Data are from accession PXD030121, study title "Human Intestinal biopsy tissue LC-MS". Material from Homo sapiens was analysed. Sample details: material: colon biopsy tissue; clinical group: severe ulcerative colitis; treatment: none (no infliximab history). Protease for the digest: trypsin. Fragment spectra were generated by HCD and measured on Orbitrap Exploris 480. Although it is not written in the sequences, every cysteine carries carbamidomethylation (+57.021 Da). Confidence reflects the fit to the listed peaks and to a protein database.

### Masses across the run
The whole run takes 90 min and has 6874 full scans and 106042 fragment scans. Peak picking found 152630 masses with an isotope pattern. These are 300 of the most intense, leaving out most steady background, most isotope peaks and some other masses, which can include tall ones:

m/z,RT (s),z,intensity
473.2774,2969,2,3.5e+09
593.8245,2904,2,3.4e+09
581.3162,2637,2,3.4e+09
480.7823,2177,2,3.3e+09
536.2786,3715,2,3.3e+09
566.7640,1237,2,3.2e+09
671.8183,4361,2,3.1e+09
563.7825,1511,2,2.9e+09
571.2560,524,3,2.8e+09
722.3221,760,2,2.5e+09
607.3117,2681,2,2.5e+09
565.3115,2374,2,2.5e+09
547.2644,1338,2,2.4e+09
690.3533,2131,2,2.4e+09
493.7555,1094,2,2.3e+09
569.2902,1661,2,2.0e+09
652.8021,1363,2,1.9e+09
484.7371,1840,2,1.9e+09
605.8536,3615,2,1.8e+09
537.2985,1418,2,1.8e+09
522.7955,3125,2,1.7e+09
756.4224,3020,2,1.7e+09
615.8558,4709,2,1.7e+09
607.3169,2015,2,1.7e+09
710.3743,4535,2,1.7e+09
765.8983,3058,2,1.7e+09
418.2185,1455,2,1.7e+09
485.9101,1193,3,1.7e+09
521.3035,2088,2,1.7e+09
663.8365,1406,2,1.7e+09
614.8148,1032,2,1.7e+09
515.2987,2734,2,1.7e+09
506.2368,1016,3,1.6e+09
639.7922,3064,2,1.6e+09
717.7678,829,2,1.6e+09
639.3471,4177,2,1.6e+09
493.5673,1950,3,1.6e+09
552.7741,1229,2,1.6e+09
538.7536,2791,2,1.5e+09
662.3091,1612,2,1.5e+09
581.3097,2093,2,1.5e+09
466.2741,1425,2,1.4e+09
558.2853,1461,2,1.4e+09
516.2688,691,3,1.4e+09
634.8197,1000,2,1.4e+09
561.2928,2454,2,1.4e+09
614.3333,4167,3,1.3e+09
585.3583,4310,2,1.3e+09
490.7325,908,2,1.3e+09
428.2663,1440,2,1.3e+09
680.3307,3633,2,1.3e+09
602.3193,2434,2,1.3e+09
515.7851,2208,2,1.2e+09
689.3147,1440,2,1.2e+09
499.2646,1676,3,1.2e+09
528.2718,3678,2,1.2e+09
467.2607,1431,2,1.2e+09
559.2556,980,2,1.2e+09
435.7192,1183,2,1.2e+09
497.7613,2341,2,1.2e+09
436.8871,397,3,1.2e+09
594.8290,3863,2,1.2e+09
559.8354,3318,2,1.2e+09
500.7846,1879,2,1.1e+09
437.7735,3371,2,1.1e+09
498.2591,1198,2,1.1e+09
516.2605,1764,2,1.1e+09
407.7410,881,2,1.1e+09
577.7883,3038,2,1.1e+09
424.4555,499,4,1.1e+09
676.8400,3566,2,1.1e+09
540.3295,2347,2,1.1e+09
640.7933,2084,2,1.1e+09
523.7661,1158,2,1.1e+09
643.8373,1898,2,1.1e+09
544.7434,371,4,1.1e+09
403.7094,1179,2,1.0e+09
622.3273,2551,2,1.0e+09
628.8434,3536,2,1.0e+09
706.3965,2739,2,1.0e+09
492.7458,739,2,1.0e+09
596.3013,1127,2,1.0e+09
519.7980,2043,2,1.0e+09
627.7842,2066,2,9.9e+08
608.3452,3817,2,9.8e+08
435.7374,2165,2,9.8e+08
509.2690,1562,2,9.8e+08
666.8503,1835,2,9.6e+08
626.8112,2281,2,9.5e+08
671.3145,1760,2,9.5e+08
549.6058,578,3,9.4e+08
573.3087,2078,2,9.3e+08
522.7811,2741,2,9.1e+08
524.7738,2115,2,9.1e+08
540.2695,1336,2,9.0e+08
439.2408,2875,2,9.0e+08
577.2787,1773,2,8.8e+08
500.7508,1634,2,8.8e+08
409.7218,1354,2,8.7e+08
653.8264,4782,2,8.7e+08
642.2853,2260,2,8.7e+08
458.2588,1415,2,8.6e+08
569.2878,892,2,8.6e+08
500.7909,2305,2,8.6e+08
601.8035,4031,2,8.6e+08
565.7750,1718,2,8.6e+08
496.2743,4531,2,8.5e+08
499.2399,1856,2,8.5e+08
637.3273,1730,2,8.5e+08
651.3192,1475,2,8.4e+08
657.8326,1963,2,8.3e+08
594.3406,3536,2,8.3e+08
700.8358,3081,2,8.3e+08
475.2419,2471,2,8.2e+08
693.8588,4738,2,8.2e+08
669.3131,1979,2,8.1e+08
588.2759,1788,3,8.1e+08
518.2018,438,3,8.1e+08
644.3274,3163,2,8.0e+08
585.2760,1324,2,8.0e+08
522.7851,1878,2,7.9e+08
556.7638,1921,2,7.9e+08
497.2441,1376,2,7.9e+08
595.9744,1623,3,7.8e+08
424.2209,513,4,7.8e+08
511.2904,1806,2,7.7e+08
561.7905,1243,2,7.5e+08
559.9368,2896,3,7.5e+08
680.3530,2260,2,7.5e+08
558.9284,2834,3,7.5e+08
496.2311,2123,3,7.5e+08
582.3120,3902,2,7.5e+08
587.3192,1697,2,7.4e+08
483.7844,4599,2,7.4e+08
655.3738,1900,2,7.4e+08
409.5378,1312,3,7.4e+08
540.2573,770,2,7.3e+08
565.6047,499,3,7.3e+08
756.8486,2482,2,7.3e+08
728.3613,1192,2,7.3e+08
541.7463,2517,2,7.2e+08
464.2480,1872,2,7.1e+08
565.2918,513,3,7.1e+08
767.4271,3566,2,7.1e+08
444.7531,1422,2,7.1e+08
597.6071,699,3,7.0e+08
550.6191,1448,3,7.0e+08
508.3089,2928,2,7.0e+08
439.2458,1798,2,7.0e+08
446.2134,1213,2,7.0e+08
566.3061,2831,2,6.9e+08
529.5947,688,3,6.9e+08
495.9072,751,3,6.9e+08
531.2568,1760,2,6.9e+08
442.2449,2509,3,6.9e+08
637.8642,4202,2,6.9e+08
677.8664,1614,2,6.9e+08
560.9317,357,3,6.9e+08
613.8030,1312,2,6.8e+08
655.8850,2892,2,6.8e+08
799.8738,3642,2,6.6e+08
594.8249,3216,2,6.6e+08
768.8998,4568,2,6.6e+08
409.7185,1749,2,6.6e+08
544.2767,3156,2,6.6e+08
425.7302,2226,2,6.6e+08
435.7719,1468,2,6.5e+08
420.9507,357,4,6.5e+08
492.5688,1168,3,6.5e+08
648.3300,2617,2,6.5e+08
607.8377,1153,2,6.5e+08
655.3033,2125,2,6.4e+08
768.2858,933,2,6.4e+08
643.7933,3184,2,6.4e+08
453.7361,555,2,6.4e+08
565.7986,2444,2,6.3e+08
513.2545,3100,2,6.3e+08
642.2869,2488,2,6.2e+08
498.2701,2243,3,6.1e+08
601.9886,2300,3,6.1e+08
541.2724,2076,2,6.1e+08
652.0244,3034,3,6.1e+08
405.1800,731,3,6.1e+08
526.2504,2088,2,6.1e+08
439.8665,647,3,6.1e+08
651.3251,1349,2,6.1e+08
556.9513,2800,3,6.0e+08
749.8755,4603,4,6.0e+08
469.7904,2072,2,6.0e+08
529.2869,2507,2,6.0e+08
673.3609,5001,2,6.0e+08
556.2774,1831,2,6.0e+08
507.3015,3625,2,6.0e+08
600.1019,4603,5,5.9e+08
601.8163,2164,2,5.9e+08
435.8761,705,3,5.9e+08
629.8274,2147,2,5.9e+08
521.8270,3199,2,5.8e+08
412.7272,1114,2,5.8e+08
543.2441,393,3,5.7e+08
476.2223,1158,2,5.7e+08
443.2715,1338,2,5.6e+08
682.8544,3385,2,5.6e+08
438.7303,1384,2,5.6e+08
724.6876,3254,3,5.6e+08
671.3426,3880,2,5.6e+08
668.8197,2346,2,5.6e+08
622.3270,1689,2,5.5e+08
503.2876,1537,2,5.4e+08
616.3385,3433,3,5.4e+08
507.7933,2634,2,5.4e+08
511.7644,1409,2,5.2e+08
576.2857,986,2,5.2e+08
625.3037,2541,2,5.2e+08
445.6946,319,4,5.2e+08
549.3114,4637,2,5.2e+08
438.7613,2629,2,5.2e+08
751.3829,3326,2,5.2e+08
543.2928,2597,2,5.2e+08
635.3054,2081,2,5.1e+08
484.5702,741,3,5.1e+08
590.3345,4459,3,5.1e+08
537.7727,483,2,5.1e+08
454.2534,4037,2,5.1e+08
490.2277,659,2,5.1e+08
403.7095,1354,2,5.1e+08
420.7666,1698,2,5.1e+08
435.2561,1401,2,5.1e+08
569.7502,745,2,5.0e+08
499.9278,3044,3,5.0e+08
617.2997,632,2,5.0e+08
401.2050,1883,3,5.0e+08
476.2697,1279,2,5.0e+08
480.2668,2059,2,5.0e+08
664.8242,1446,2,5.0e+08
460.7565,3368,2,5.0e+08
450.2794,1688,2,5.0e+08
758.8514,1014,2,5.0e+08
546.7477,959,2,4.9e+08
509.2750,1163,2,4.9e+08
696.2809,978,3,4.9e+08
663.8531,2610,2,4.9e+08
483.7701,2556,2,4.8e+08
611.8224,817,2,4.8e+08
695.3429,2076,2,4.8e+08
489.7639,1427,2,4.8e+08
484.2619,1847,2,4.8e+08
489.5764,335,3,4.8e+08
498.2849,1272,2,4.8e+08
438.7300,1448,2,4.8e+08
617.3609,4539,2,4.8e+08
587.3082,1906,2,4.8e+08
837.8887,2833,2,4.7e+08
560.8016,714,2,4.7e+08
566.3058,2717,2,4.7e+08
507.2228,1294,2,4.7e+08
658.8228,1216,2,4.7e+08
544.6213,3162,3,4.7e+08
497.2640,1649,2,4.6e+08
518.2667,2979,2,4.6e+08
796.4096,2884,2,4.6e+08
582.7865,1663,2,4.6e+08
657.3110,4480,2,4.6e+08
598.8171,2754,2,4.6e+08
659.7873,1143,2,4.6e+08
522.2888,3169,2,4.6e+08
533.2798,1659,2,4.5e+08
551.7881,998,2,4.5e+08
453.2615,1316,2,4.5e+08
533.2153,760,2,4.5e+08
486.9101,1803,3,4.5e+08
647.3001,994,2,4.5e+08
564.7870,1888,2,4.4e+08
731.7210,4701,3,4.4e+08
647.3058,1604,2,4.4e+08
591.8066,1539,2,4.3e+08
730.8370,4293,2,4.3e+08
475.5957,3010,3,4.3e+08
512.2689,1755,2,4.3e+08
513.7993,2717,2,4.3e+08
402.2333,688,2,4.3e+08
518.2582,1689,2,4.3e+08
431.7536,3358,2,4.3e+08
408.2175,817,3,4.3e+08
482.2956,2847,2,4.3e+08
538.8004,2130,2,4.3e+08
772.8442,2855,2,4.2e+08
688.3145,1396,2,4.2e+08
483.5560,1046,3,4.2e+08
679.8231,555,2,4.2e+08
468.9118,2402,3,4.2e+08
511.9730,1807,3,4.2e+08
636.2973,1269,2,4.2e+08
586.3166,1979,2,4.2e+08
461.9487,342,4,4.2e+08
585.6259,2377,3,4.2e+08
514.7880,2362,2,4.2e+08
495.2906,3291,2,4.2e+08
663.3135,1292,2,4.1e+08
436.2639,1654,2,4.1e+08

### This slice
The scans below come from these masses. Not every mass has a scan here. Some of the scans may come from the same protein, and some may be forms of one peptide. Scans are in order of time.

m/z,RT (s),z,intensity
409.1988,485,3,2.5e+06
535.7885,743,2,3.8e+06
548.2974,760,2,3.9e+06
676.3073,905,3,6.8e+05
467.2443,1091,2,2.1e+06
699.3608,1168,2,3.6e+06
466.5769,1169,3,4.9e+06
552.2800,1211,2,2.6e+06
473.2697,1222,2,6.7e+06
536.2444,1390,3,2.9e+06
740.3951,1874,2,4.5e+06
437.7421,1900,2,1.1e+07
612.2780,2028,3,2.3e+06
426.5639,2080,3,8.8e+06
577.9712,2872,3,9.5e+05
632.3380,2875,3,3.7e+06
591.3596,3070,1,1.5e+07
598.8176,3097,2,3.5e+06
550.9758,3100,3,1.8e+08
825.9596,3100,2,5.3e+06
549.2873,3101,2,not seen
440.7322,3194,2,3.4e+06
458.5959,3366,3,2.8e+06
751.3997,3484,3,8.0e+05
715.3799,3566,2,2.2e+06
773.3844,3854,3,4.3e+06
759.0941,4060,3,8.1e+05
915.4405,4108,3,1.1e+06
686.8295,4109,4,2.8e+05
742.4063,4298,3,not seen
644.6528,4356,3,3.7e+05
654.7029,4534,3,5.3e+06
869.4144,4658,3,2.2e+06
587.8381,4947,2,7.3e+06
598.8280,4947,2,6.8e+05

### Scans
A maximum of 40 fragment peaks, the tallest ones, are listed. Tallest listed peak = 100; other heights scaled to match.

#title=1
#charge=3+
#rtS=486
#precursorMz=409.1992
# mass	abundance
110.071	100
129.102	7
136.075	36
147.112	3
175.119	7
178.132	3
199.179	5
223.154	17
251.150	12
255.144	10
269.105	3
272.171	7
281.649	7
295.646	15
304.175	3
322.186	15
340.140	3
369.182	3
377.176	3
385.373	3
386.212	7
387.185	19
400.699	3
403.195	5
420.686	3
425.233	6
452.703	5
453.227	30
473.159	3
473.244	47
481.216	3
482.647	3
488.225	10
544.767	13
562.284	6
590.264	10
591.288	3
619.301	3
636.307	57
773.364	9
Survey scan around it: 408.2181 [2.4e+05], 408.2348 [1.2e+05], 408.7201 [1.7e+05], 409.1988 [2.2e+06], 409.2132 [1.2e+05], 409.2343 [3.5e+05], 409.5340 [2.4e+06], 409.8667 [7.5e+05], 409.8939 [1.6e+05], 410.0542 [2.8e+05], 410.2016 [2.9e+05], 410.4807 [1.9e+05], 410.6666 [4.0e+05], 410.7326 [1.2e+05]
Assignments: y1 175.119, y2 272.171, y3 386.212, y4 473.244, y5 636.307, y6 773.364, y6++ 387.185, y7++ 452.703, y8++ 488.225, y9++ 544.767, b2 251.150, b3 322.186, b4 453.227, b5++ 295.646, b6++ 377.176, b7++ 420.686, y2-NH3 255.144, y3-NH3 369.182, b3-H2O 304.175, a2 223.154, a4 425.233, parent-H2O+++ 403.195, int MH 269.105, int AMH 340.140, immonium H 110.071, immonium Y 136.075
Plausible peptides:
  HIAMHYSNPR, probability 0.99
From: RNA-binding protein 5 (RBM5, P52756)

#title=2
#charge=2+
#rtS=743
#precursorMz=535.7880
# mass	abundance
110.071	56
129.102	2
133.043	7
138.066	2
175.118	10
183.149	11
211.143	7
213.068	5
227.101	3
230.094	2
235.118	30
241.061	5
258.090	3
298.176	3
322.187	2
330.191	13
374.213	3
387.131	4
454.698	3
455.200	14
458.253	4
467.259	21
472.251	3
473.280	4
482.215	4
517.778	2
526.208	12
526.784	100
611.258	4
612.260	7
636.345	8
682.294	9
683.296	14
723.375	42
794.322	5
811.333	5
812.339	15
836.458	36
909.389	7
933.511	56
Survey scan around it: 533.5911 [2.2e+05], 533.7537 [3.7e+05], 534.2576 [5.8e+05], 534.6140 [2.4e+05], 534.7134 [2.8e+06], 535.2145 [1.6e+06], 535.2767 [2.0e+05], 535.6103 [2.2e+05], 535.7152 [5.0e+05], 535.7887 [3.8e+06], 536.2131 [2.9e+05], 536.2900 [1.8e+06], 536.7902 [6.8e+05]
Assignments: y1 175.118, y3 374.213, y4 473.280, y5 636.345, y6 723.375, y7 836.458, y8 933.511, y8++ 467.259, b2 235.118, y8-H2O++ 458.253, b3-H2O 330.191, parent-H2O++ 526.784, int PL-CO 183.149, int PL 211.143, int PLS 298.176, immonium H 110.071
Plausible peptides:
  HPLSYVAQR, probability 0.99
From: V-type immunoglobulin domain-containing suppressor of T-cell activation (VSIR, Q9H7M9)

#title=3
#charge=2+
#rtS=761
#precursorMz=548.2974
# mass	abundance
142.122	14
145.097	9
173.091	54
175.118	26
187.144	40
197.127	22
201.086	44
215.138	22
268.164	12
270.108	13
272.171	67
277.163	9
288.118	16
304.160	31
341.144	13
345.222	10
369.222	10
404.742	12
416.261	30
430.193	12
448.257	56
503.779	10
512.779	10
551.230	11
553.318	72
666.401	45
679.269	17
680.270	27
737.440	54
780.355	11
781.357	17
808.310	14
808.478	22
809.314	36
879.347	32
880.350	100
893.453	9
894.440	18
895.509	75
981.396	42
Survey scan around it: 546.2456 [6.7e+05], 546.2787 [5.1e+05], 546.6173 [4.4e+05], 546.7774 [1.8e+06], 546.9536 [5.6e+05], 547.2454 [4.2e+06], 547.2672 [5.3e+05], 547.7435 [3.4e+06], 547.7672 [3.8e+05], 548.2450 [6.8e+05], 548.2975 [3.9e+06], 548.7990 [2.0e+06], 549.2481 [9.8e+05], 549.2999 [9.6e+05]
Assignments: y1 175.118, y3 345.222, y4 416.261, y5 553.318, y5++ 277.163, y6 666.401, y7 737.440, y7++ 369.222, y8 808.478, y8++ 404.742, y9 895.509, y9++ 448.257, y10++ 512.779, b2 201.086, b3 288.118, b5 430.193, y10-H2O++ 503.779, b3-H2O 270.108, b4-H2O 341.144, a2 173.091
Plausible peptides:
  AESAALHAGLR, probability 0.99
From: Transforming acidic coiled-coil-containing protein 1 (TACC1, O75410)

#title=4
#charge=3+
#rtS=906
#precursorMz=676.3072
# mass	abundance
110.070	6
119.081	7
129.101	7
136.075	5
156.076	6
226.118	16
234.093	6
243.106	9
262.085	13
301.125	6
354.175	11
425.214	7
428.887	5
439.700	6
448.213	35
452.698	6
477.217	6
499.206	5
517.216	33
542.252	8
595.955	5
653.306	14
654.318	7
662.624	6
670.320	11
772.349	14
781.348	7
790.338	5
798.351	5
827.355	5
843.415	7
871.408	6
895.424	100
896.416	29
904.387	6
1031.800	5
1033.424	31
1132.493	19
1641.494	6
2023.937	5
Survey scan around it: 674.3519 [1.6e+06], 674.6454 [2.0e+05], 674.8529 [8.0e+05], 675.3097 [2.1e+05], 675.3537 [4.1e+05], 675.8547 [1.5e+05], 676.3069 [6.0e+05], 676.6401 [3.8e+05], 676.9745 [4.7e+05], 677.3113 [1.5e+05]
Assignments: y1 156.076, y2 243.106, y5 542.252, y6 670.320, y8 895.424, y8++ 448.213, b2 262.085, b4 477.217, b7 790.338, b8 904.387, b8++ 452.698, b9 1033.424, b9++ 517.216, b10 1132.493, y7-NH3 781.348, y8-NH3++ 439.700, a2 234.093, int PQ 226.118, int PQQ 354.175, int PQQA 425.214, immonium H 110.070
Plausible peptides:
  TCSKPSENEVPQQAIDSH, probability 0.99
From: Transforming acidic coiled-coil-containing protein 1 (TACC1, O75410)

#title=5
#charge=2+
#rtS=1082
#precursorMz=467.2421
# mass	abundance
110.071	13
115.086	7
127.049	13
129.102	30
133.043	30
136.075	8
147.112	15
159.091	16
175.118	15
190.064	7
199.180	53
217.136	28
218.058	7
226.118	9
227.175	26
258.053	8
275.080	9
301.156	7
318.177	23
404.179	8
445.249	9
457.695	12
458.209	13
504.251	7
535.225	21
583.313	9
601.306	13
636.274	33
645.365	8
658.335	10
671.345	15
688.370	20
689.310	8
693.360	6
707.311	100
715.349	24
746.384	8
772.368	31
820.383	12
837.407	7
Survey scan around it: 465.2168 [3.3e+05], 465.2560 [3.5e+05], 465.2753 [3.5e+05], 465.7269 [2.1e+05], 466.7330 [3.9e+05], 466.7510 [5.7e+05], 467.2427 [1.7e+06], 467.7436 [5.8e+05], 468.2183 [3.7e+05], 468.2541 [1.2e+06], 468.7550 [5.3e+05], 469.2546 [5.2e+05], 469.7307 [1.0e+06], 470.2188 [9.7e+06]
Assignments: y1 175.118, y5 535.225, y6 636.274, y7 707.311, b2 227.175, a2 199.180
Plausible peptides:
  LLATGGMDR, probability 0.99
From: Autophagy-related protein 16-1 (ATG16L1, Q676U5)

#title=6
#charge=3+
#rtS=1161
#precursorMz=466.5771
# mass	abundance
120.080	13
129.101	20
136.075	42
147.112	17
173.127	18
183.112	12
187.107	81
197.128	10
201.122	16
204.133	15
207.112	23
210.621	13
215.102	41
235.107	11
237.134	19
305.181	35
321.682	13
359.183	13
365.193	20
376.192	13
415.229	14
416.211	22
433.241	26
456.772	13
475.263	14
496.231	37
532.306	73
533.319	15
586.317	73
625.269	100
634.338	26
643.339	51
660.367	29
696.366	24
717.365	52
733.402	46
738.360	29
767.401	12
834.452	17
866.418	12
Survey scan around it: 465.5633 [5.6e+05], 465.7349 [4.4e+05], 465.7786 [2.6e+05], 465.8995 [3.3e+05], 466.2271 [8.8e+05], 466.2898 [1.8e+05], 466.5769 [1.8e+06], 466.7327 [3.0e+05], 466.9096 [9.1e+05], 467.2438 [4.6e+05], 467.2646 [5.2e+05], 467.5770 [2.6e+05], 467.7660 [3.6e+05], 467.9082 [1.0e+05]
Assignments: y1 147.112, y2 204.133, y3 305.181, y4 433.241, y5 532.306, y6 660.367, b2 237.134, b4 365.193, b5 496.231, b6 625.269, b7 738.360, b8 866.418, y1-H2O 129.101, y2-NH3 187.107, y4-H2O 415.229, y4-NH3 416.211, y6-NH3 643.339, y6-H2O++ 321.682
Plausible peptides:
  VHGAMELQVQTGK, probability 0.99
From: V-type immunoglobulin domain-containing suppressor of T-cell activation (VSIR, Q9H7M9)

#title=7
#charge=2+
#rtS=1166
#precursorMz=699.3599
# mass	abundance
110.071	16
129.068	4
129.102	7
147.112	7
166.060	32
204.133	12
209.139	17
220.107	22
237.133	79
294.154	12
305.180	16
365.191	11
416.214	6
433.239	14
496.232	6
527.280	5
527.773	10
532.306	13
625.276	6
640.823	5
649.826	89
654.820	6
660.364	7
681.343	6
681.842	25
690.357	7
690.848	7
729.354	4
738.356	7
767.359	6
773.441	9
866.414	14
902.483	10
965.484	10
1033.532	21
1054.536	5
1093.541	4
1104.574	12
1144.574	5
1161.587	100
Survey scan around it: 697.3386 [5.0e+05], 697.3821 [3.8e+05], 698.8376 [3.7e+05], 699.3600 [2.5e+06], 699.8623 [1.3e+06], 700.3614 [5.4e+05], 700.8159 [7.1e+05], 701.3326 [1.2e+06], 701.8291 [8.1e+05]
The same neutral mass as scan 6, in a different charge state and at about the same time. The peaks in common include scan 6's b7, b8, y1, y2, y3, y4, y5 and y6.
Assignments: y1 147.112, y2 204.133, y3 305.180, y4 433.239, y5 532.306, y6 660.364, y7 773.441, y8 902.483, y9 1033.532, y10 1104.574, y11 1161.587, y12++ 649.826, b2 237.133, b3 294.154, b4 365.191, b5 496.232, b6 625.276, b7 738.356, b8 866.414, b9 965.484, b10 1093.541, y1-H2O 129.102, y4-NH3 416.214, y12-H2O++ 640.823, a2 209.139, parent-H2O++ 690.357, parent-NH3++ 690.848, immonium H 110.071
Plausible peptides:
  VHGAMELQVQTGK, probability 0.99
From: V-type immunoglobulin domain-containing suppressor of T-cell activation (VSIR, Q9H7M9)

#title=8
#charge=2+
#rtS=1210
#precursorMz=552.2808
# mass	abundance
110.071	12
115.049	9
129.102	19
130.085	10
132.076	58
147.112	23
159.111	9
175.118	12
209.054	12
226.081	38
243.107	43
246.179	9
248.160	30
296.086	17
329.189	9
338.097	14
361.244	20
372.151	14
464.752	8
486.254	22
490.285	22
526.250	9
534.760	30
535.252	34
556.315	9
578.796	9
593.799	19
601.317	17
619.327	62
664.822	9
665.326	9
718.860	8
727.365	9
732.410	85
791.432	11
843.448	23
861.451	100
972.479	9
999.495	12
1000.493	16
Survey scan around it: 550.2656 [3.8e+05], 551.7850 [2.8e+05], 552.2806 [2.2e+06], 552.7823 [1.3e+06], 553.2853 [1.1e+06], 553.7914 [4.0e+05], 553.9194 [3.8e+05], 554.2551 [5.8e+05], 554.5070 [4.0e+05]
Assignments: y1 147.112, y2 248.160, y3 361.244, y4 490.285, y5 619.327, y6 732.410, y7 861.451, b2 243.107, b3 372.151, y1-H2O 129.102, y1-NH3 130.085, y5-H2O 601.317, y7-H2O 843.448, y8-NH3 972.479, y8-H2O++ 486.254, b2-NH3 226.081
Plausible peptides:
  NQEIEELTK, probability 0.99
From: Transforming acidic coiled-coil-containing protein 1 (TACC1, O75410)

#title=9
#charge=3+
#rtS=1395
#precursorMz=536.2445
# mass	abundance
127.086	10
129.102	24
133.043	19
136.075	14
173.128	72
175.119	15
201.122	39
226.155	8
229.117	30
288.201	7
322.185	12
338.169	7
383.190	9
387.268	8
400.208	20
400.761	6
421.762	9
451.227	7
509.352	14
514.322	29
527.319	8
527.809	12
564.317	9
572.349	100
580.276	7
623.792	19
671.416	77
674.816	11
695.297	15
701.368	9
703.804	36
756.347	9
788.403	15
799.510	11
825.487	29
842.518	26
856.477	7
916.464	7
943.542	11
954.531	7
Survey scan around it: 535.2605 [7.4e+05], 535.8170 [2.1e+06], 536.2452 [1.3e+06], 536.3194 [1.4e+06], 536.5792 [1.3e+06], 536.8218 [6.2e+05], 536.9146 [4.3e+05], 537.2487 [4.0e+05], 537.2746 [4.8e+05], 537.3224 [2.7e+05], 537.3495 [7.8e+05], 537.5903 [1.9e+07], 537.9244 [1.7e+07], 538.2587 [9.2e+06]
Assignments: y1 175.119, y2 322.185, y3 451.227, y4 564.317, y5 701.368, y6 788.403, y7 916.464, y9++ 580.276, y10++ 623.792, y11++ 703.804, b2 201.122, y11-NH3++ 695.297, a2 173.128, immonium C(cam) 133.043
Plausible peptides:
  SLCSDQQSHLEFR, probability 0.99
From: Vitamin K-dependent protein S (PROS1, P07225)

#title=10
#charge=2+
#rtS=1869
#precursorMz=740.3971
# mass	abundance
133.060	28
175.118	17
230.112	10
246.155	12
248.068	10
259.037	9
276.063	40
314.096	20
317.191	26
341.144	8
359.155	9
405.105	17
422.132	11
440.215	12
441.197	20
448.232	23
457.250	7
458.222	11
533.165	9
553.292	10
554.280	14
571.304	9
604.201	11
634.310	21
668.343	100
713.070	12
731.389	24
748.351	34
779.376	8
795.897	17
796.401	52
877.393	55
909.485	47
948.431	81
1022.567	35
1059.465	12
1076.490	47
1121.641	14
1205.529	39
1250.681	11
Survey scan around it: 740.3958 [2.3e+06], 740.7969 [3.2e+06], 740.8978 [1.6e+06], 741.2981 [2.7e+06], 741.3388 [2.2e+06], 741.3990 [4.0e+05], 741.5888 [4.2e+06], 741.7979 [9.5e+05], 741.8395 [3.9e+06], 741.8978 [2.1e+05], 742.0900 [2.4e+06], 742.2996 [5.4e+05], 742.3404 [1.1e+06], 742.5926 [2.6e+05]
Assignments: y1 175.118, y2 246.155, y4 457.250, y6 668.343, y7 796.401, y8 909.485, y9 1022.567, y10 1121.641, y11 1250.681, b2 230.112, b3 359.155, b4 458.222, b5 571.304, y7-NH3 779.376, b3-H2O 341.144, b4-H2O 440.215, b4-NH3 441.197, b5-H2O 553.292, b5-NH3 554.280, parent-H2O++ 731.389
Plausible peptides:
  QTEVLLQPNPNAR, probability 0.99
From: Endophilin-B1 (SH3GLB1, Q9Y371)
Probably co-isolated: DCEQAENWMAAR, charge 2, m/z 740.80; its peaks: b2 276.063, y3 317.191, b3 405.105, y4 448.232, b4 533.165, b5 604.201, y5 634.310, y6 748.351, y7 877.393, y8 948.431, y9 1076.490, y10 1205.529

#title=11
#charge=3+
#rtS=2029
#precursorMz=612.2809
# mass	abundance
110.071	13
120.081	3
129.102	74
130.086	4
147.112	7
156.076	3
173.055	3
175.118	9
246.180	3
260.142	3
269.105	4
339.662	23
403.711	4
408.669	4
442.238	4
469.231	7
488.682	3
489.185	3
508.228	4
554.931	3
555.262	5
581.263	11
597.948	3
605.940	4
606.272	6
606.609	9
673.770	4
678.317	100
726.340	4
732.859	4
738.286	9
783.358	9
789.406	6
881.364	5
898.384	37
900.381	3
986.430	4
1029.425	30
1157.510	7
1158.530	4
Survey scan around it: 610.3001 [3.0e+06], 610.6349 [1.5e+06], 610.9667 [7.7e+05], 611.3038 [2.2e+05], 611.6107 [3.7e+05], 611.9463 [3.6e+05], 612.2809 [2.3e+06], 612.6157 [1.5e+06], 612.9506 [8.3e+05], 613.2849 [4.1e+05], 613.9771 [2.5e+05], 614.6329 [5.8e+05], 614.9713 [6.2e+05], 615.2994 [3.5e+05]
Assignments: y1 175.118, y5 581.263, y6 678.317, y6++ 339.662, y7++ 403.711, y8++ 469.231, y14+++ 554.931, b1 173.055, b3 442.238, b6 783.358, b7 898.384, b8 1029.425, b9 1157.510, b7-NH3 881.364, parent-H2O+++ 606.272, parent-NH3+++ 606.609, int MK 260.142, immonium F 120.081, y14+++ 13C 555.262
Plausible peptides:
  (+43.01)-ELRPEDDMKPGSFDR, probability 0.85
From: Galanin peptides (GAL, P22466)

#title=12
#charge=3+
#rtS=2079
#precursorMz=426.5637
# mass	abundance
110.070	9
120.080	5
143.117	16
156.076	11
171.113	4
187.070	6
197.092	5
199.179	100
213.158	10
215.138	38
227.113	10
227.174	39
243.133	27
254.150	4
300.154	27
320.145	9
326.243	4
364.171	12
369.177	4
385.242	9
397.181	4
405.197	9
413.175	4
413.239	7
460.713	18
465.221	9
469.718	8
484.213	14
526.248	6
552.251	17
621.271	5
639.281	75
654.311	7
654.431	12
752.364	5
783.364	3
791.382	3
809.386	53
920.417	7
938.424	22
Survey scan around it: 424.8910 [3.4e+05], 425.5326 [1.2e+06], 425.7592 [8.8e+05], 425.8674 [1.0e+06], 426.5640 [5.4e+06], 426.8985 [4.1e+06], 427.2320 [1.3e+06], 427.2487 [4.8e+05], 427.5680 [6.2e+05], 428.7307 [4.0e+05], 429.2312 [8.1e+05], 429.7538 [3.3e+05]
Assignments: y1 156.076, y2 227.113, y3 364.171, y4 465.221, y5 552.251, y6 639.281, y6++ 320.145, y7 752.364, y8 809.386, y8++ 405.197, y9 938.424, y9++ 469.718, b2 227.174, y6-H2O 621.271, y8-H2O 791.382, y9-H2O 920.417, y9-H2O++ 460.713, a2 199.179, int GI-CO 143.117, int GI 171.113, int EG 187.070, int LE-CO 215.138, int LE 243.133, int LEG 300.154, int STHA 397.181, int SSTH 413.175, int LLEG 413.239, immonium H 110.070
Plausible peptides:
  LLLEGISSTHAH, probability 0.99
From: Endophilin-B1 (SH3GLB1, Q9Y371)

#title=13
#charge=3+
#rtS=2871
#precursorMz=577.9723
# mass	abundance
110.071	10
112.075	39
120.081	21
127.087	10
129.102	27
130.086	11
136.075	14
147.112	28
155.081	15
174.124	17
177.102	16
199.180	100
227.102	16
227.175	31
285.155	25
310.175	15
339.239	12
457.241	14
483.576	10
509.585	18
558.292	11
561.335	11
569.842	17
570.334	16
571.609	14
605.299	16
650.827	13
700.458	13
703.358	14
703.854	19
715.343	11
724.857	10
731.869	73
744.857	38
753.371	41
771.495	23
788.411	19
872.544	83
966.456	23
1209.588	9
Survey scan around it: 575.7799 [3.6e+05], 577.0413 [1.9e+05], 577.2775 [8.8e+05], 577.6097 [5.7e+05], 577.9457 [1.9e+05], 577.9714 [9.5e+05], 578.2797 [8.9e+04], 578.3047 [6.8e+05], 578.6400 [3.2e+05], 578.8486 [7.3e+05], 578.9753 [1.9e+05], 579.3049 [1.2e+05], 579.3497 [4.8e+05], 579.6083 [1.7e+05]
Assignments: none
Plausible peptides: unidentified

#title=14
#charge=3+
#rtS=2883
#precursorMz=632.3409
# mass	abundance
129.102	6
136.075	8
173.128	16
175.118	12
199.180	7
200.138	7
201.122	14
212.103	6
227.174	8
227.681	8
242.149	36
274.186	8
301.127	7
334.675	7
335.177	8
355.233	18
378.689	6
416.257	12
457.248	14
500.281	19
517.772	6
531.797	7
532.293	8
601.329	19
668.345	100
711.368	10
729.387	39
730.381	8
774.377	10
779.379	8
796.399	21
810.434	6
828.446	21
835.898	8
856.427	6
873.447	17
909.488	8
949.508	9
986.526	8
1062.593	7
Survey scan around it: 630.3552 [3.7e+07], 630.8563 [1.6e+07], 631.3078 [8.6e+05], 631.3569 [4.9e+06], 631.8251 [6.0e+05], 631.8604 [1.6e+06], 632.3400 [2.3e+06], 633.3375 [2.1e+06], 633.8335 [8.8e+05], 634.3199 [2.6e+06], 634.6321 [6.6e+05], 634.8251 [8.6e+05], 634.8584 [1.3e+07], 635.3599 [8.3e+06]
Assignments: y1 175.118, y4 457.248, y6 668.345, y6++ 334.675, y7 796.399, y8 909.488, b6 774.377, b7 873.447, b8 986.526, y7-NH3 779.379, b6-H2O++ 378.689, b7-NH3 856.427, b12-NH3++ 711.368, int LL-CO 199.180, int PN 212.103, int LL 227.174, int LQ 242.149, int LLQ 355.233
Plausible peptides:
  IMK(+43.01)QTEVLLQPNPNAR, probability 0.25
  (+43.01)-IMKQTEVLLQPNPNAR, probability 0.10
Localization is not certain.
From: Endophilin-B1 (SH3GLB1, Q9Y371), if the peptide is right

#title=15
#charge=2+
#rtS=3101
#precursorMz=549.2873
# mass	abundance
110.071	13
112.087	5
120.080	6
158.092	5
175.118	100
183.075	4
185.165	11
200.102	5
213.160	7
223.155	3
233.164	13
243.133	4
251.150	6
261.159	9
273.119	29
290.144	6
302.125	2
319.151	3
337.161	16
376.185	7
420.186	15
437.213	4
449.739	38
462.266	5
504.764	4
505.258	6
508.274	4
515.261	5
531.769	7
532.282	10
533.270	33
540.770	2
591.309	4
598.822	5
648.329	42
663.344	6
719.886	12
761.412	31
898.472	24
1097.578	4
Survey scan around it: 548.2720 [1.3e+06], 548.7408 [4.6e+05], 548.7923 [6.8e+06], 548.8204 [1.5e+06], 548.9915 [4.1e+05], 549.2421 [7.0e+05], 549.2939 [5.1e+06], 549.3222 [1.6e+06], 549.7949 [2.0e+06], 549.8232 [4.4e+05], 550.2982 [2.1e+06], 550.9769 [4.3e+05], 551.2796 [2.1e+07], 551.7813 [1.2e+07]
Assignments: y1 175.118, y4 462.266, y5 591.309, y6 648.329, y7 761.412, y8 898.472, y8++ 449.739, b2 200.102, b3 337.161, y1-NH3 158.092, y9-H2O++ 504.764, y9-NH3++ 505.258, b2-NH3 183.075, b3-H2O 319.151, parent-NH3++ 540.770, int HL-CO 223.155, int HL 251.150, int HLGE 437.213, immonium H 110.071, immonium R-NH3 112.087
Plausible peptides:
  AQHLGESTVR, probability 0.99
From: ATP synthase F(1) complex subunit beta, mitochondrial (ATP5F1B, P06576)

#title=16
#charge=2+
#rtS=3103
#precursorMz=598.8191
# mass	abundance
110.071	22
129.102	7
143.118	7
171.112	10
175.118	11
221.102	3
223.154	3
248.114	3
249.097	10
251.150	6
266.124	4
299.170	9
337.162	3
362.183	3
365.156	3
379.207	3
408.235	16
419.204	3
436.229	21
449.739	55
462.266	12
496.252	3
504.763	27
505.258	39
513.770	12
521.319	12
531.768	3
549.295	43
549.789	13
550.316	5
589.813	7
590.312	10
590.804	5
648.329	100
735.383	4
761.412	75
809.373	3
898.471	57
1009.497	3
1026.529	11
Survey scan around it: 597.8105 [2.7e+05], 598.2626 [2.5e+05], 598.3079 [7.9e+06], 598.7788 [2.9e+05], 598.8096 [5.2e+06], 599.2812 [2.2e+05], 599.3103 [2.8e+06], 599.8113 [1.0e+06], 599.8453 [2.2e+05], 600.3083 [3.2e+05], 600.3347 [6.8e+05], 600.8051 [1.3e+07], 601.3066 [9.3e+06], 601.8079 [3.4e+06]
Compared with scan 15, this peptide measures about 99.06 Da heavier. Recurring here: scan 15's y1, y4, y6, y7, y8 and y8++. Moved by the same mass: scan 15's b2 to 299.170 (b3 here), b3 to 436.229 (b4 here).
Assignments: y1 175.118, y4 462.266, y6 648.329, y7 761.412, y8 898.471, y8++ 449.739, y9 1026.529, y9++ 513.770, b2 171.112, b3 299.170, b4 436.229, b7 735.383, y9-NH3 1009.497, y9-H2O++ 504.763, y9-NH3++ 505.258, b4-NH3 419.204, a2 143.118, a4 408.235, parent-H2O++ 589.813, parent-NH3++ 590.312, int HL-CO 223.154, int HL 251.150, int QH 266.124, int AQH 337.162, int QHL 379.207, immonium H 110.071
Plausible peptides:
  VAQHLGESTVR, probability 0.99
From: ATP synthase F(1) complex subunit beta, mitochondrial (ATP5F1B, P06576)

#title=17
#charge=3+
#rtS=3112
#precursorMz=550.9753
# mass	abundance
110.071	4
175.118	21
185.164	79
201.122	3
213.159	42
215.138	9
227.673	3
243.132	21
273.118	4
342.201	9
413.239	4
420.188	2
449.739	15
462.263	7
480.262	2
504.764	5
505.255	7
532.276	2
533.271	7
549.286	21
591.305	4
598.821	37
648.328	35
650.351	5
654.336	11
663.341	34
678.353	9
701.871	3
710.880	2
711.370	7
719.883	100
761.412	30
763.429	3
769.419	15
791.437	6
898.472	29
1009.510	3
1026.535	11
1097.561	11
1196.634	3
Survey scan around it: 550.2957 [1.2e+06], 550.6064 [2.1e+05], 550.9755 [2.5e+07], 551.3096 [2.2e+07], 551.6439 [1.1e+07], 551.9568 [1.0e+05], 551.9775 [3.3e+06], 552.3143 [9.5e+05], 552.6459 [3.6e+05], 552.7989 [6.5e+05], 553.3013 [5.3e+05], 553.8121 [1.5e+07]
Relative to scan 16, the neutral mass is about 454.28 Da heavier. Shared peaks include scan 16's y1, y4, y6, y7, y8, y8++ and y9.
Assignments: y1 175.118, y4 462.263, y5 591.305, y6 648.328, y7 761.412, y8 898.472, y8++ 449.739, y9 1026.535, y10 1097.561, y10++ 549.286, y11 1196.634, y11++ 598.821, y12++ 663.341, y13++ 719.883, y14++ 769.419, b2 213.159, y9-NH3 1009.510, y9-H2O++ 504.764, y9-NH3++ 505.255, y12-H2O++ 654.336, y13-H2O++ 710.880, y13-NH3++ 711.370, a2 185.164, int TV 201.122, int LE-CO 215.138, int LE 243.132, int VLE 342.201, int LEVA 413.239, immonium H 110.071
Plausible peptides:
  LVLEVAQHLGESTVR, probability 0.99
From: ATP synthase F(1) complex subunit beta, mitochondrial (ATP5F1B, P06576)

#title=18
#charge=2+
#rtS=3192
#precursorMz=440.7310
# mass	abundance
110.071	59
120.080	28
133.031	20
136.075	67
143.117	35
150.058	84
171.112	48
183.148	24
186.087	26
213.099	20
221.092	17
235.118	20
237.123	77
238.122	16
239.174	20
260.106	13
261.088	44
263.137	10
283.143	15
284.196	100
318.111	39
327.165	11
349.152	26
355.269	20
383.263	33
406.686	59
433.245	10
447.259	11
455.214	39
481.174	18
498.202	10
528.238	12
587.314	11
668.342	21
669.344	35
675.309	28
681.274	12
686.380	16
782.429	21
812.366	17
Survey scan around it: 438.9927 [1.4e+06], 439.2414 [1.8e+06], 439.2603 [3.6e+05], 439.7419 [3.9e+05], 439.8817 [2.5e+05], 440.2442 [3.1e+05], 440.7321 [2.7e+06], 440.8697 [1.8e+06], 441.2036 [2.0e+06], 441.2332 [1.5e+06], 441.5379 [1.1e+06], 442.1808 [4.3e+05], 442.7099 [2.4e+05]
Assignments: y1 150.058, y4 498.202, b2 171.112, b3 284.196, b4 383.263, y2-H2O 260.106, y2-NH3 261.088, y3-NH3 318.111, y4-NH3 481.174, a2 143.117, a4 355.269, int GQ 186.087, int YG 221.092, int VY 263.137, int LVYG 433.245, int ALVY 447.259, immonium Y 136.075
Plausible peptides:
  VALVYGQM, probability 0.95
From: ATP synthase F(1) complex subunit beta, mitochondrial (ATP5F1B, P06576)

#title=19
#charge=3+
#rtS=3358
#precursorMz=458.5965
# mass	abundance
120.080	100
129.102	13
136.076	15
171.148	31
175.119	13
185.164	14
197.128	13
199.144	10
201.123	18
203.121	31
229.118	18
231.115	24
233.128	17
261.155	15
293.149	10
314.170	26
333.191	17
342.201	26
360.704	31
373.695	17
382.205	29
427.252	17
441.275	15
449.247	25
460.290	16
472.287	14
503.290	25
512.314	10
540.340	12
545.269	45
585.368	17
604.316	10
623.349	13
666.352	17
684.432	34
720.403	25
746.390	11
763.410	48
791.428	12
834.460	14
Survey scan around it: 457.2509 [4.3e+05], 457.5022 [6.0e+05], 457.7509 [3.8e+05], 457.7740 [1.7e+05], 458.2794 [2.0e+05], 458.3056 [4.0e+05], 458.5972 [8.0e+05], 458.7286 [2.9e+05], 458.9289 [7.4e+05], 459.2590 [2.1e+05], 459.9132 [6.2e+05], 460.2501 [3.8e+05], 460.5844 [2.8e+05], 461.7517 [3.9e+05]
Assignments: y3 261.155, y5 503.290, y6 666.352, y7 763.410, y7++ 382.205, y8 834.460, b2 199.144, b3 314.170, b4 427.252, b5 540.340, y1-H2O 129.102, y7-NH3 746.390, y7-NH3++ 373.695, a2 171.148, int DLL 342.201, immonium Y 136.076
Plausible peptides:
  VVDLLAPYAK(+43.01)GGK, probability 0.90
From: ATP synthase F(1) complex subunit beta, mitochondrial (ATP5F1B, P06576)

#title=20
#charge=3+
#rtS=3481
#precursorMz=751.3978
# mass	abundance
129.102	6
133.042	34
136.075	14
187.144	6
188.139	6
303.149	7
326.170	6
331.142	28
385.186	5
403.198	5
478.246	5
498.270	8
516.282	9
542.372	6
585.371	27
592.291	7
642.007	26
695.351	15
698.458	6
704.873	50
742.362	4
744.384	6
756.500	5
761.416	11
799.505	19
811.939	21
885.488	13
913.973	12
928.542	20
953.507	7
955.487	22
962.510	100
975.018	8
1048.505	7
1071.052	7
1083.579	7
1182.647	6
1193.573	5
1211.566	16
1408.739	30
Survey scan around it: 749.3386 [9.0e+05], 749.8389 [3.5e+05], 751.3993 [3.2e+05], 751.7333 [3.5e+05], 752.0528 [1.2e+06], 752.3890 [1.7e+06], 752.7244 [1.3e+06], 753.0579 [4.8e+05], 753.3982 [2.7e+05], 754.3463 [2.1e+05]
Assignments: y5 585.371, y6 698.458, y7 799.505, y8 928.542, b10 1048.505, b11 1211.566, y1-H2O 129.102, immonium Y 136.075
Plausible peptides:
  LDNVPHTPSSYIETLPK(+43.01)AVK, probability 0.35
From: Nucleosome assembly protein 1-like 4 (NAP1L4, Q99733), if the peptide is right

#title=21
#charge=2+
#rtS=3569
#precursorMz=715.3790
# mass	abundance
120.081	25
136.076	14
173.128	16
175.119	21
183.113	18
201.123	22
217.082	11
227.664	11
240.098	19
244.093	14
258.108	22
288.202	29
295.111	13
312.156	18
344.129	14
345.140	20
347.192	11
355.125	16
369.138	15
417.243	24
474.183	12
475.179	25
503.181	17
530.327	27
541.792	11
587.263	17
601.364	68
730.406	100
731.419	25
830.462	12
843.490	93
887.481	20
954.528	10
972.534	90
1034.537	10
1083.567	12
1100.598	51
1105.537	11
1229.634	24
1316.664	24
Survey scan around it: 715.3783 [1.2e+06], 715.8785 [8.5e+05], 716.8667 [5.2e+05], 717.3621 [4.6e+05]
Assignments: y1 175.119, y2 288.202, y3 417.243, y4 530.327, y5 601.364, y6 730.406, y7 843.490, y8 972.534, y9 1100.598, y10 1229.634, y11 1316.664, b2 201.123, b5 587.263, y8-H2O 954.528, y9-NH3 1083.567, y9-H2O++ 541.792, b2-H2O 183.113, b3-H2O 312.156, a2 173.128, int SE 217.082, int EQ-H2O 240.098, int EQ 258.108, int SEQ 345.140, int SEQE 474.183
Plausible peptides:
  LSEQELEALELR, probability 0.99
From: RNA-binding protein 5 (RBM5, P52756)

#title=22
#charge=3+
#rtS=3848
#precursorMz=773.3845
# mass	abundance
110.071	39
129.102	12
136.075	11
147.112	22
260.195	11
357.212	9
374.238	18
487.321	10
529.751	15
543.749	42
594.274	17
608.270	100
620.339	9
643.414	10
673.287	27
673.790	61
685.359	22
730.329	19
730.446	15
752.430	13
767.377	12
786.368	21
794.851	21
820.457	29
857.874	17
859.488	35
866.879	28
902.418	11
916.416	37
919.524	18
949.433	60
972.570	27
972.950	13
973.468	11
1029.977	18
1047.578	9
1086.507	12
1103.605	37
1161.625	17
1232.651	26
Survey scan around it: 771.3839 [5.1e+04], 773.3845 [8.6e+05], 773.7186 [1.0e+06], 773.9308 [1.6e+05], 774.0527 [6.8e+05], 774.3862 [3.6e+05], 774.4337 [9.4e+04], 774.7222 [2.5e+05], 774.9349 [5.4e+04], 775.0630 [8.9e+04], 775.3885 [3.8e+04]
Assignments: y1 147.112, y2 260.195, y3 374.238, y4 487.321, y6 643.414, y7 730.446, y8 859.488, y9 972.570, y10 1103.605, y11 1232.651, y12++ 685.359, b6 673.287, b7 786.368, b8 949.433, b9++ 543.749, b10++ 608.270, b11++ 673.790, b12++ 730.329, b13++ 794.851, b15++ 866.879, b16++ 916.416, b17++ 972.950, b18++ 1029.977, y1-H2O 129.102, y3-NH3 357.212, b15-H2O++ 857.874, parent-H2O+++ 767.377, immonium H 110.071, immonium Y 136.075
Plausible peptides:
  TREGNDLYHEMIESGVINLK, probability 0.99
From: ATP synthase F(1) complex subunit beta, mitochondrial (ATP5F1B, P06576)

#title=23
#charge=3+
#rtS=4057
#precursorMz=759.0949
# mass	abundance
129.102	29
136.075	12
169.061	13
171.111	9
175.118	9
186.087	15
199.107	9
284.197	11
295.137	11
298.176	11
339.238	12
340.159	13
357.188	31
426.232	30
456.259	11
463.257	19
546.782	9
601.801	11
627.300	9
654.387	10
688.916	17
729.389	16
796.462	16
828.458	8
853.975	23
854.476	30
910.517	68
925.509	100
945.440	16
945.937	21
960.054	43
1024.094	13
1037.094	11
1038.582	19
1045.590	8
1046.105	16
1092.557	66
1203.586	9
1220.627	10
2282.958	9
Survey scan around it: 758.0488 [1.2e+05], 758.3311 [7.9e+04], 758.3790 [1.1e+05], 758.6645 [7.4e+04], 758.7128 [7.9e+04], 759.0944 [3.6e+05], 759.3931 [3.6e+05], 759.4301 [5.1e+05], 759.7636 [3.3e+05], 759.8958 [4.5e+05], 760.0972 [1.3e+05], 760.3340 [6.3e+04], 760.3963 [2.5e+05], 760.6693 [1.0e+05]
Assignments: y1 175.118, y7 729.389, y8 828.458, y9 925.509, y9++ 463.257, y13++ 688.916, y16++ 796.462, y17++ 853.975, y18++ 910.517, y19++ 960.054, b2 186.087, b3 357.188, b4 456.259, y20-NH3++ 1037.094, b2-NH3 169.061, b3-NH3 340.159, b11-NH3++ 546.782, int LG 171.111, int PIK 339.238, y17++ 13C 854.476
Plausible peptides:
  GQK(+43.01)VLDSGAPIKIPVGPETLGR, probability 0.90
From: ATP synthase F(1) complex subunit beta, mitochondrial (ATP5F1B, P06576)

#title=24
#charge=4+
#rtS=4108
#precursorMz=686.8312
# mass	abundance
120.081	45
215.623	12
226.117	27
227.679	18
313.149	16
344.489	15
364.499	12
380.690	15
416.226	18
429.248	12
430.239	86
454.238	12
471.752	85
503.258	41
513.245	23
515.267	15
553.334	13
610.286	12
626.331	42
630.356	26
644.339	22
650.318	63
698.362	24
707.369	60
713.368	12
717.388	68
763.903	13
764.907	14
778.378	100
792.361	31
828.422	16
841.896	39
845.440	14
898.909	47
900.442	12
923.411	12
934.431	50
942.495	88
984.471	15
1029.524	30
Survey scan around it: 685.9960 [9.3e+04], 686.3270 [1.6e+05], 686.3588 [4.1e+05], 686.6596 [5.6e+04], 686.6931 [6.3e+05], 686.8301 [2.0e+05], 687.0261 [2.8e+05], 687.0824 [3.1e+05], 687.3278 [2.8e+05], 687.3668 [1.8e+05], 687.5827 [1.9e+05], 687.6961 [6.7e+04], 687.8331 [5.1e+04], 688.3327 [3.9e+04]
Assignments: y4 416.226, y5 503.258, y6 650.318, y7 778.378, b6 553.334, b7 713.368, b15++ 792.361, b16++ 841.896, b17++ 898.909, b18++ 934.431, y7-H2O++ 380.690, immonium F 120.081
Plausible peptides:
  VPATALCVFDAHDGEVNAVQFSPGSR, probability 0.90
From: Autophagy-related protein 16-1 (ATG16L1, Q676U5)
Probably co-isolated: GGTPAFLPSSLSPQSSLPASR, charge 3, m/z 686.36; its peaks: b4 313.149, y4 430.239, y6 630.356, b7 644.339, y7 717.388, b9 828.422, y9 942.495, y10 1029.524

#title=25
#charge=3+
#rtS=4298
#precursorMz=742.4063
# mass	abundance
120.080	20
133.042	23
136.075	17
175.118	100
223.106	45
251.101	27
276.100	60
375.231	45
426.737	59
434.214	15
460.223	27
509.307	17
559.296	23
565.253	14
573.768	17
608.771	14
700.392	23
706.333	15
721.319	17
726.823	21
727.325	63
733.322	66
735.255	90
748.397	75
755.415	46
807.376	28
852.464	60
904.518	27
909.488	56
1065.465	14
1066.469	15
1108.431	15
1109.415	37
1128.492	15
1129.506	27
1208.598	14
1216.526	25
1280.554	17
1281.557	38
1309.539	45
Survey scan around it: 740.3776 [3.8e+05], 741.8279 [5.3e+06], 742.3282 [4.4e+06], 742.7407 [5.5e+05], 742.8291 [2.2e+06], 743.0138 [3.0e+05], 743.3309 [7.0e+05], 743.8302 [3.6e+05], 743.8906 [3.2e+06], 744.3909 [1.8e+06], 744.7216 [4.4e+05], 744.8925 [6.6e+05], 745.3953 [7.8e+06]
Assignments: y1 175.118, y6 460.223, y7 559.296, y9 755.415, y10 852.464, y10++ 426.737, y11 909.488, y16 1208.598, b11 904.518
Plausible peptides:
  VVGPGPAAIAALGGGGAGPPVVGGGGGR, probability 0.90
From: Oxysterol-binding protein 1 (OSBP, P22059)

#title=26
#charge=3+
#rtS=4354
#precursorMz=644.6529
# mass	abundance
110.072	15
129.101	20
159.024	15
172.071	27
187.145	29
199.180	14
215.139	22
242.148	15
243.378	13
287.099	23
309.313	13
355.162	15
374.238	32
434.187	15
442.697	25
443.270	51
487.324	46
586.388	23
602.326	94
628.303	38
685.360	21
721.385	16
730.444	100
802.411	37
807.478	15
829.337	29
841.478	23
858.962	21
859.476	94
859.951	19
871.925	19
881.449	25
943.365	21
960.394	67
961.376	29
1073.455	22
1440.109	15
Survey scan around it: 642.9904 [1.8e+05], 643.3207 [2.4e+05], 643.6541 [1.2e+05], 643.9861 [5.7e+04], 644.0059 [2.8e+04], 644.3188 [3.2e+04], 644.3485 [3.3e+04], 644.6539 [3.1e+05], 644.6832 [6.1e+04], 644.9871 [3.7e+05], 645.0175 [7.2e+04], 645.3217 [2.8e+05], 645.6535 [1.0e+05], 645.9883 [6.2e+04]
Compared with scan 22, this peptide measures about 386.19 Da lighter. Shared peaks include that scan's y3, y4, y7, y8 and y12++. Shifted by that mass: that scan's b6 to 287.099 (b3 here), y9 to 586.388 (y5 here).
Assignments: y3 374.238, y4 487.324, y5 586.388, y7 730.444, y8 859.476, y12++ 685.360, b2 172.071, b3 287.099, b7 829.337, b8 960.394, b9 1073.455, y1-H2O 129.101, y8-H2O 841.478, y15-H2O++ 871.925, b8-NH3 943.365, immonium H 110.072
Plausible peptides:
  GNDLYHEMIESGVINLK, probability 0.99
From: ATP synthase F(1) complex subunit beta, mitochondrial (ATP5F1B, P06576)

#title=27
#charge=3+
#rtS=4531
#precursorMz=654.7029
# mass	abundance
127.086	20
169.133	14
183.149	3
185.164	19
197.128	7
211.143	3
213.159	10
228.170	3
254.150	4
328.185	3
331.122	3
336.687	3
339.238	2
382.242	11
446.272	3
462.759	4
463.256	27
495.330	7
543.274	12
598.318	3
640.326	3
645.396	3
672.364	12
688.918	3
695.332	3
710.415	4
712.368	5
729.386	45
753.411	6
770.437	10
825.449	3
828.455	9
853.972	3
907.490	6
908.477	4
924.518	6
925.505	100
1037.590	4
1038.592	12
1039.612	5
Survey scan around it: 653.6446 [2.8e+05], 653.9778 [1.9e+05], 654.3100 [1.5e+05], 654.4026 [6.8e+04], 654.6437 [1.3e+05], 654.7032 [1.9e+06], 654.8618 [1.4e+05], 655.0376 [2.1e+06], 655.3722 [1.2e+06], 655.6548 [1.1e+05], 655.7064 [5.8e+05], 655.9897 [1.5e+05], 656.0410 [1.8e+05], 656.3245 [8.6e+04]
Relative to scan 23, the neutral mass is about 313.18 Da lighter. The peaks in common include scan 23's y7, y8, y9 and y9++.
Assignments: y4 446.272, y6 672.364, y6++ 336.687, y7 729.386, y8 828.455, y9 925.505, y9++ 463.256, y10 1038.592, y13++ 710.415, b2 213.159, b3 328.185, b6 543.274, b7 640.326, b8 753.411, b9 924.518, b9++ 462.759, b10 1037.590, y7-NH3 712.368, y9-NH3 908.477, b9-NH3 907.490, a2 185.164, int PV-CO 169.133, int PI-CO 183.149, int PV 197.128, int PI 211.143, int PVG 254.150, int DSGA 331.122, int PIK(+43.01) 382.242, int PIK(+43.01)I 495.330
Plausible peptides:
  VLDSGAPIK(+43.01)IPVGPETLGR, probability 0.90
From: ATP synthase F(1) complex subunit beta, mitochondrial (ATP5F1B, P06576)

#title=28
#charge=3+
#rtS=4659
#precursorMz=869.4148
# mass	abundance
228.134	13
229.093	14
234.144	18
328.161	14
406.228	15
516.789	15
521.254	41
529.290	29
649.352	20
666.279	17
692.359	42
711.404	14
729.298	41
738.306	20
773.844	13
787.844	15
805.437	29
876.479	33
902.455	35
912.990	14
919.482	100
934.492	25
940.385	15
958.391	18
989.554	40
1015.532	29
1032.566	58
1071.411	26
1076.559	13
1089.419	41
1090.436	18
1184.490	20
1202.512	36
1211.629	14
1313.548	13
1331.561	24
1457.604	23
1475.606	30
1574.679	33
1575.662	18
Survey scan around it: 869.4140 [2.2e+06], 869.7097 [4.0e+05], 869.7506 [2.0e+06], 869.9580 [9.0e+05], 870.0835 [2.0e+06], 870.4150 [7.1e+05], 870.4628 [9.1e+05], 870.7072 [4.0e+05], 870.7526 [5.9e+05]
Assignments: y2 234.144, y4 406.228, y5 521.254, y6 692.359, y7 805.437, y8 919.482, y9 1032.566, y9++ 516.789, b8 958.391, b9 1089.419, b10 1202.512, b11 1331.561, b11++ 666.279, b13 1475.606, b13++ 738.306, b14 1574.679, b14++ 787.844, y8-NH3 902.455, y9-NH3 1015.532, b8-H2O 940.385, b9-H2O 1071.411, b10-H2O 1184.490, b11-H2O 1313.548, b13-H2O 1457.604, b13-H2O++ 729.298, int IN 228.134
Plausible peptides:
  EGNDLYHEMIESGVINLK(+43.01)DATSK, probability 0.90
From: ATP synthase F(1) complex subunit beta, mitochondrial (ATP5F1B, P06576)

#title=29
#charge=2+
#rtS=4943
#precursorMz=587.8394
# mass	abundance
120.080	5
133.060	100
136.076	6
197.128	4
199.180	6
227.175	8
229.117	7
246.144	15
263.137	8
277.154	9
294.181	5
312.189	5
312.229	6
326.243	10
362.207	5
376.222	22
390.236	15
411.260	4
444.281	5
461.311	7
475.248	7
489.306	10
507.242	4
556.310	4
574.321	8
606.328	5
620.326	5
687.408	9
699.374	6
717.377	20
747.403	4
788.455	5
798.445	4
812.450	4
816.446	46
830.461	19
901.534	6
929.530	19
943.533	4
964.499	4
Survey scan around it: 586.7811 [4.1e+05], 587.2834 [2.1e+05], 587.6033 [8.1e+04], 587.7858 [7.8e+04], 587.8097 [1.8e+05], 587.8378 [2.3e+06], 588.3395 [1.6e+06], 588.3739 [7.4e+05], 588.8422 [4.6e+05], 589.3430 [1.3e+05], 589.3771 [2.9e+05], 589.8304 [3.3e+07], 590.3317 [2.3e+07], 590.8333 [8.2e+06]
Assignments: y1 133.060, y2 246.144, b2 197.128, b4 411.260, b5 574.321, b6 687.408, b7 816.446, b8 929.530, y2-NH3 229.117, b5-H2O 556.310, a7 788.455, a8 901.534, int LL-CO 199.180, int LL 227.175, int YL 277.154, int PIT-H2O 294.181, int PIT 312.189, int TYLE 507.242, int PITYLE 717.377, immonium Y 136.076
Plausible peptides:
  VPITYLELLN, probability 0.99
From: Endophilin-B1 (SH3GLB1, Q9Y371)

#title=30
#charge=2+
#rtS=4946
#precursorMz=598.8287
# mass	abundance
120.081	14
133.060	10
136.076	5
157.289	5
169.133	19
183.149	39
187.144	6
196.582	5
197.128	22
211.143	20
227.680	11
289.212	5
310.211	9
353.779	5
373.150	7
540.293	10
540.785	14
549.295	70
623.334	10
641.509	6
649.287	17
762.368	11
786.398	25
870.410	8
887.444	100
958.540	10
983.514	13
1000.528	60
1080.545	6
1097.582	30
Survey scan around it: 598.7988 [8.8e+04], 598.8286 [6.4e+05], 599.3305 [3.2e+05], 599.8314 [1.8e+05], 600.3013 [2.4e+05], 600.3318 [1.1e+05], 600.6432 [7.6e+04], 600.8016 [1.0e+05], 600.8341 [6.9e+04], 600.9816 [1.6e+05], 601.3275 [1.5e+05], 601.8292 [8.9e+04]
Assignments: y1 133.060, y5 623.334, y6 786.398, y7 887.444, y8 1000.528, y9 1097.582, b2 197.128, b3 310.211, y9-NH3 1080.545, a2 169.133, int PI-CO 183.149, int PI 211.143, immonium Y 136.076
Plausible peptides:
  VPITYLELLN, carrying a sodium ion in place of a proton (+21.982 Da) at an undetermined site, probability 0.90
From: Endophilin-B1 (SH3GLB1, Q9Y371)

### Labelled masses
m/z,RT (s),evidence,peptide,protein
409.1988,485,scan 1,HIAMHYSNPR,RBM5
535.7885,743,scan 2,HPLSYVAQR,VSIR
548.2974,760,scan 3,AESAALHAGLR,TACC1
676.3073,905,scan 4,TCSKPSENEVPQQAIDSH,TACC1
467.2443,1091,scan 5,LLATGGMDR,ATG16L1
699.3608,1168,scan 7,VHGAMELQVQTGK,VSIR
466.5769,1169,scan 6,VHGAMELQVQTGK,VSIR
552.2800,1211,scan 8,NQEIEELTK,TACC1
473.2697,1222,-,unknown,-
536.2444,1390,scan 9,SLCSDQQSHLEFR,PROS1
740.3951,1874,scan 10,QTEVLLQPNPNAR,SH3GLB1
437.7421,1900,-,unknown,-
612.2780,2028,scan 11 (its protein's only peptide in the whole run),(+43.01)-ELRPEDDMKPGSFDR,GAL (rests on one peptide)
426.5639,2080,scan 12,LLLEGISSTHAH,SH3GLB1
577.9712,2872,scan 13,unknown,-
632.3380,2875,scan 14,IMK(+43.01)QTEVLLQPNPNAR (only a guess),"SH3GLB1, if the peptide is right"
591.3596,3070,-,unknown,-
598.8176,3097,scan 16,VAQHLGESTVR,ATP5F1B
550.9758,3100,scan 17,LVLEVAQHLGESTVR,ATP5F1B
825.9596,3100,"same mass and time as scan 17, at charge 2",LVLEVAQHLGESTVR,ATP5F1B
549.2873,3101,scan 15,AQHLGESTVR,ATP5F1B
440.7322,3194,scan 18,VALVYGQM,ATP5F1B
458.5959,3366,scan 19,VVDLLAPYAK(+43.01)GGK,ATP5F1B
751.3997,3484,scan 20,LDNVPHTPSSYIETLPK(+43.01)AVK (only a guess),"NAP1L4, if the peptide is right"
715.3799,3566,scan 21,LSEQELEALELR,RBM5
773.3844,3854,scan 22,TREGNDLYHEMIESGVINLK,ATP5F1B
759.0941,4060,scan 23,GQK(+43.01)VLDSGAPIKIPVGPETLGR,ATP5F1B
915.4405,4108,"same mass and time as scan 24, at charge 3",VPATALCVFDAHDGEVNAVQFSPGSR,ATG16L1
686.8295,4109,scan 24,VPATALCVFDAHDGEVNAVQFSPGSR,ATG16L1
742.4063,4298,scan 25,VVGPGPAAIAALGGGGAGPPVVGGGGGR,OSBP
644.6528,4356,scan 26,GNDLYHEMIESGVINLK,ATP5F1B
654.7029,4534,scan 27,VLDSGAPIK(+43.01)IPVGPETLGR,ATP5F1B
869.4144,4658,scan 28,EGNDLYHEMIESGVINLK(+43.01)DATSK,ATP5F1B
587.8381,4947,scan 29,VPITYLELLN,SH3GLB1
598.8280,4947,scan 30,VPITYLELLN with a sodium ion in place of a proton (+21.982 Da) (unlocalised),SH3GLB1

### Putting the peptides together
- Scans 1 and 21: 2 peptides of RNA-binding protein 5 (RBM5, P52756). These scans cover residues 170-179 and 684-695 of its 815 residues.
- Scans 2, 6 and 7: 2 peptides of V-type immunoglobulin domain-containing suppressor of T-cell activation (VSIR, Q9H7M9). These scans cover residues 160-172 and 261-269 of its 311 residues.
- Scans 3, 4 and 8: 3 peptides of Transforming acidic coiled-coil-containing protein 1 (TACC1, O75410). These scans cover residues 113-130, 757-767 and 784-792 of its 805 residues.
- Scans 5 and 24: 2 peptides of Autophagy-related protein 16-1 (ATG16L1, Q676U5). These scans cover residues 310-344 of its 607 residues.
- Scans 10, 12, 29 and 30: 3 peptides of Endophilin-B1 (SH3GLB1, Q9Y371). These scans cover residues 62-74, 211-222 and 356-365 of its 365 residues. Scan 14 may belong here too.
- Scans 15, 16, 17, 18, 19, 22, 23, 26, 27 and 28: 10 peptides of ATP synthase F(1) complex subunit beta, mitochondrial (ATP5F1B, P06576). These scans cover residues 95-109, 122-143, 189-201 and 240-272 of its 529 residues.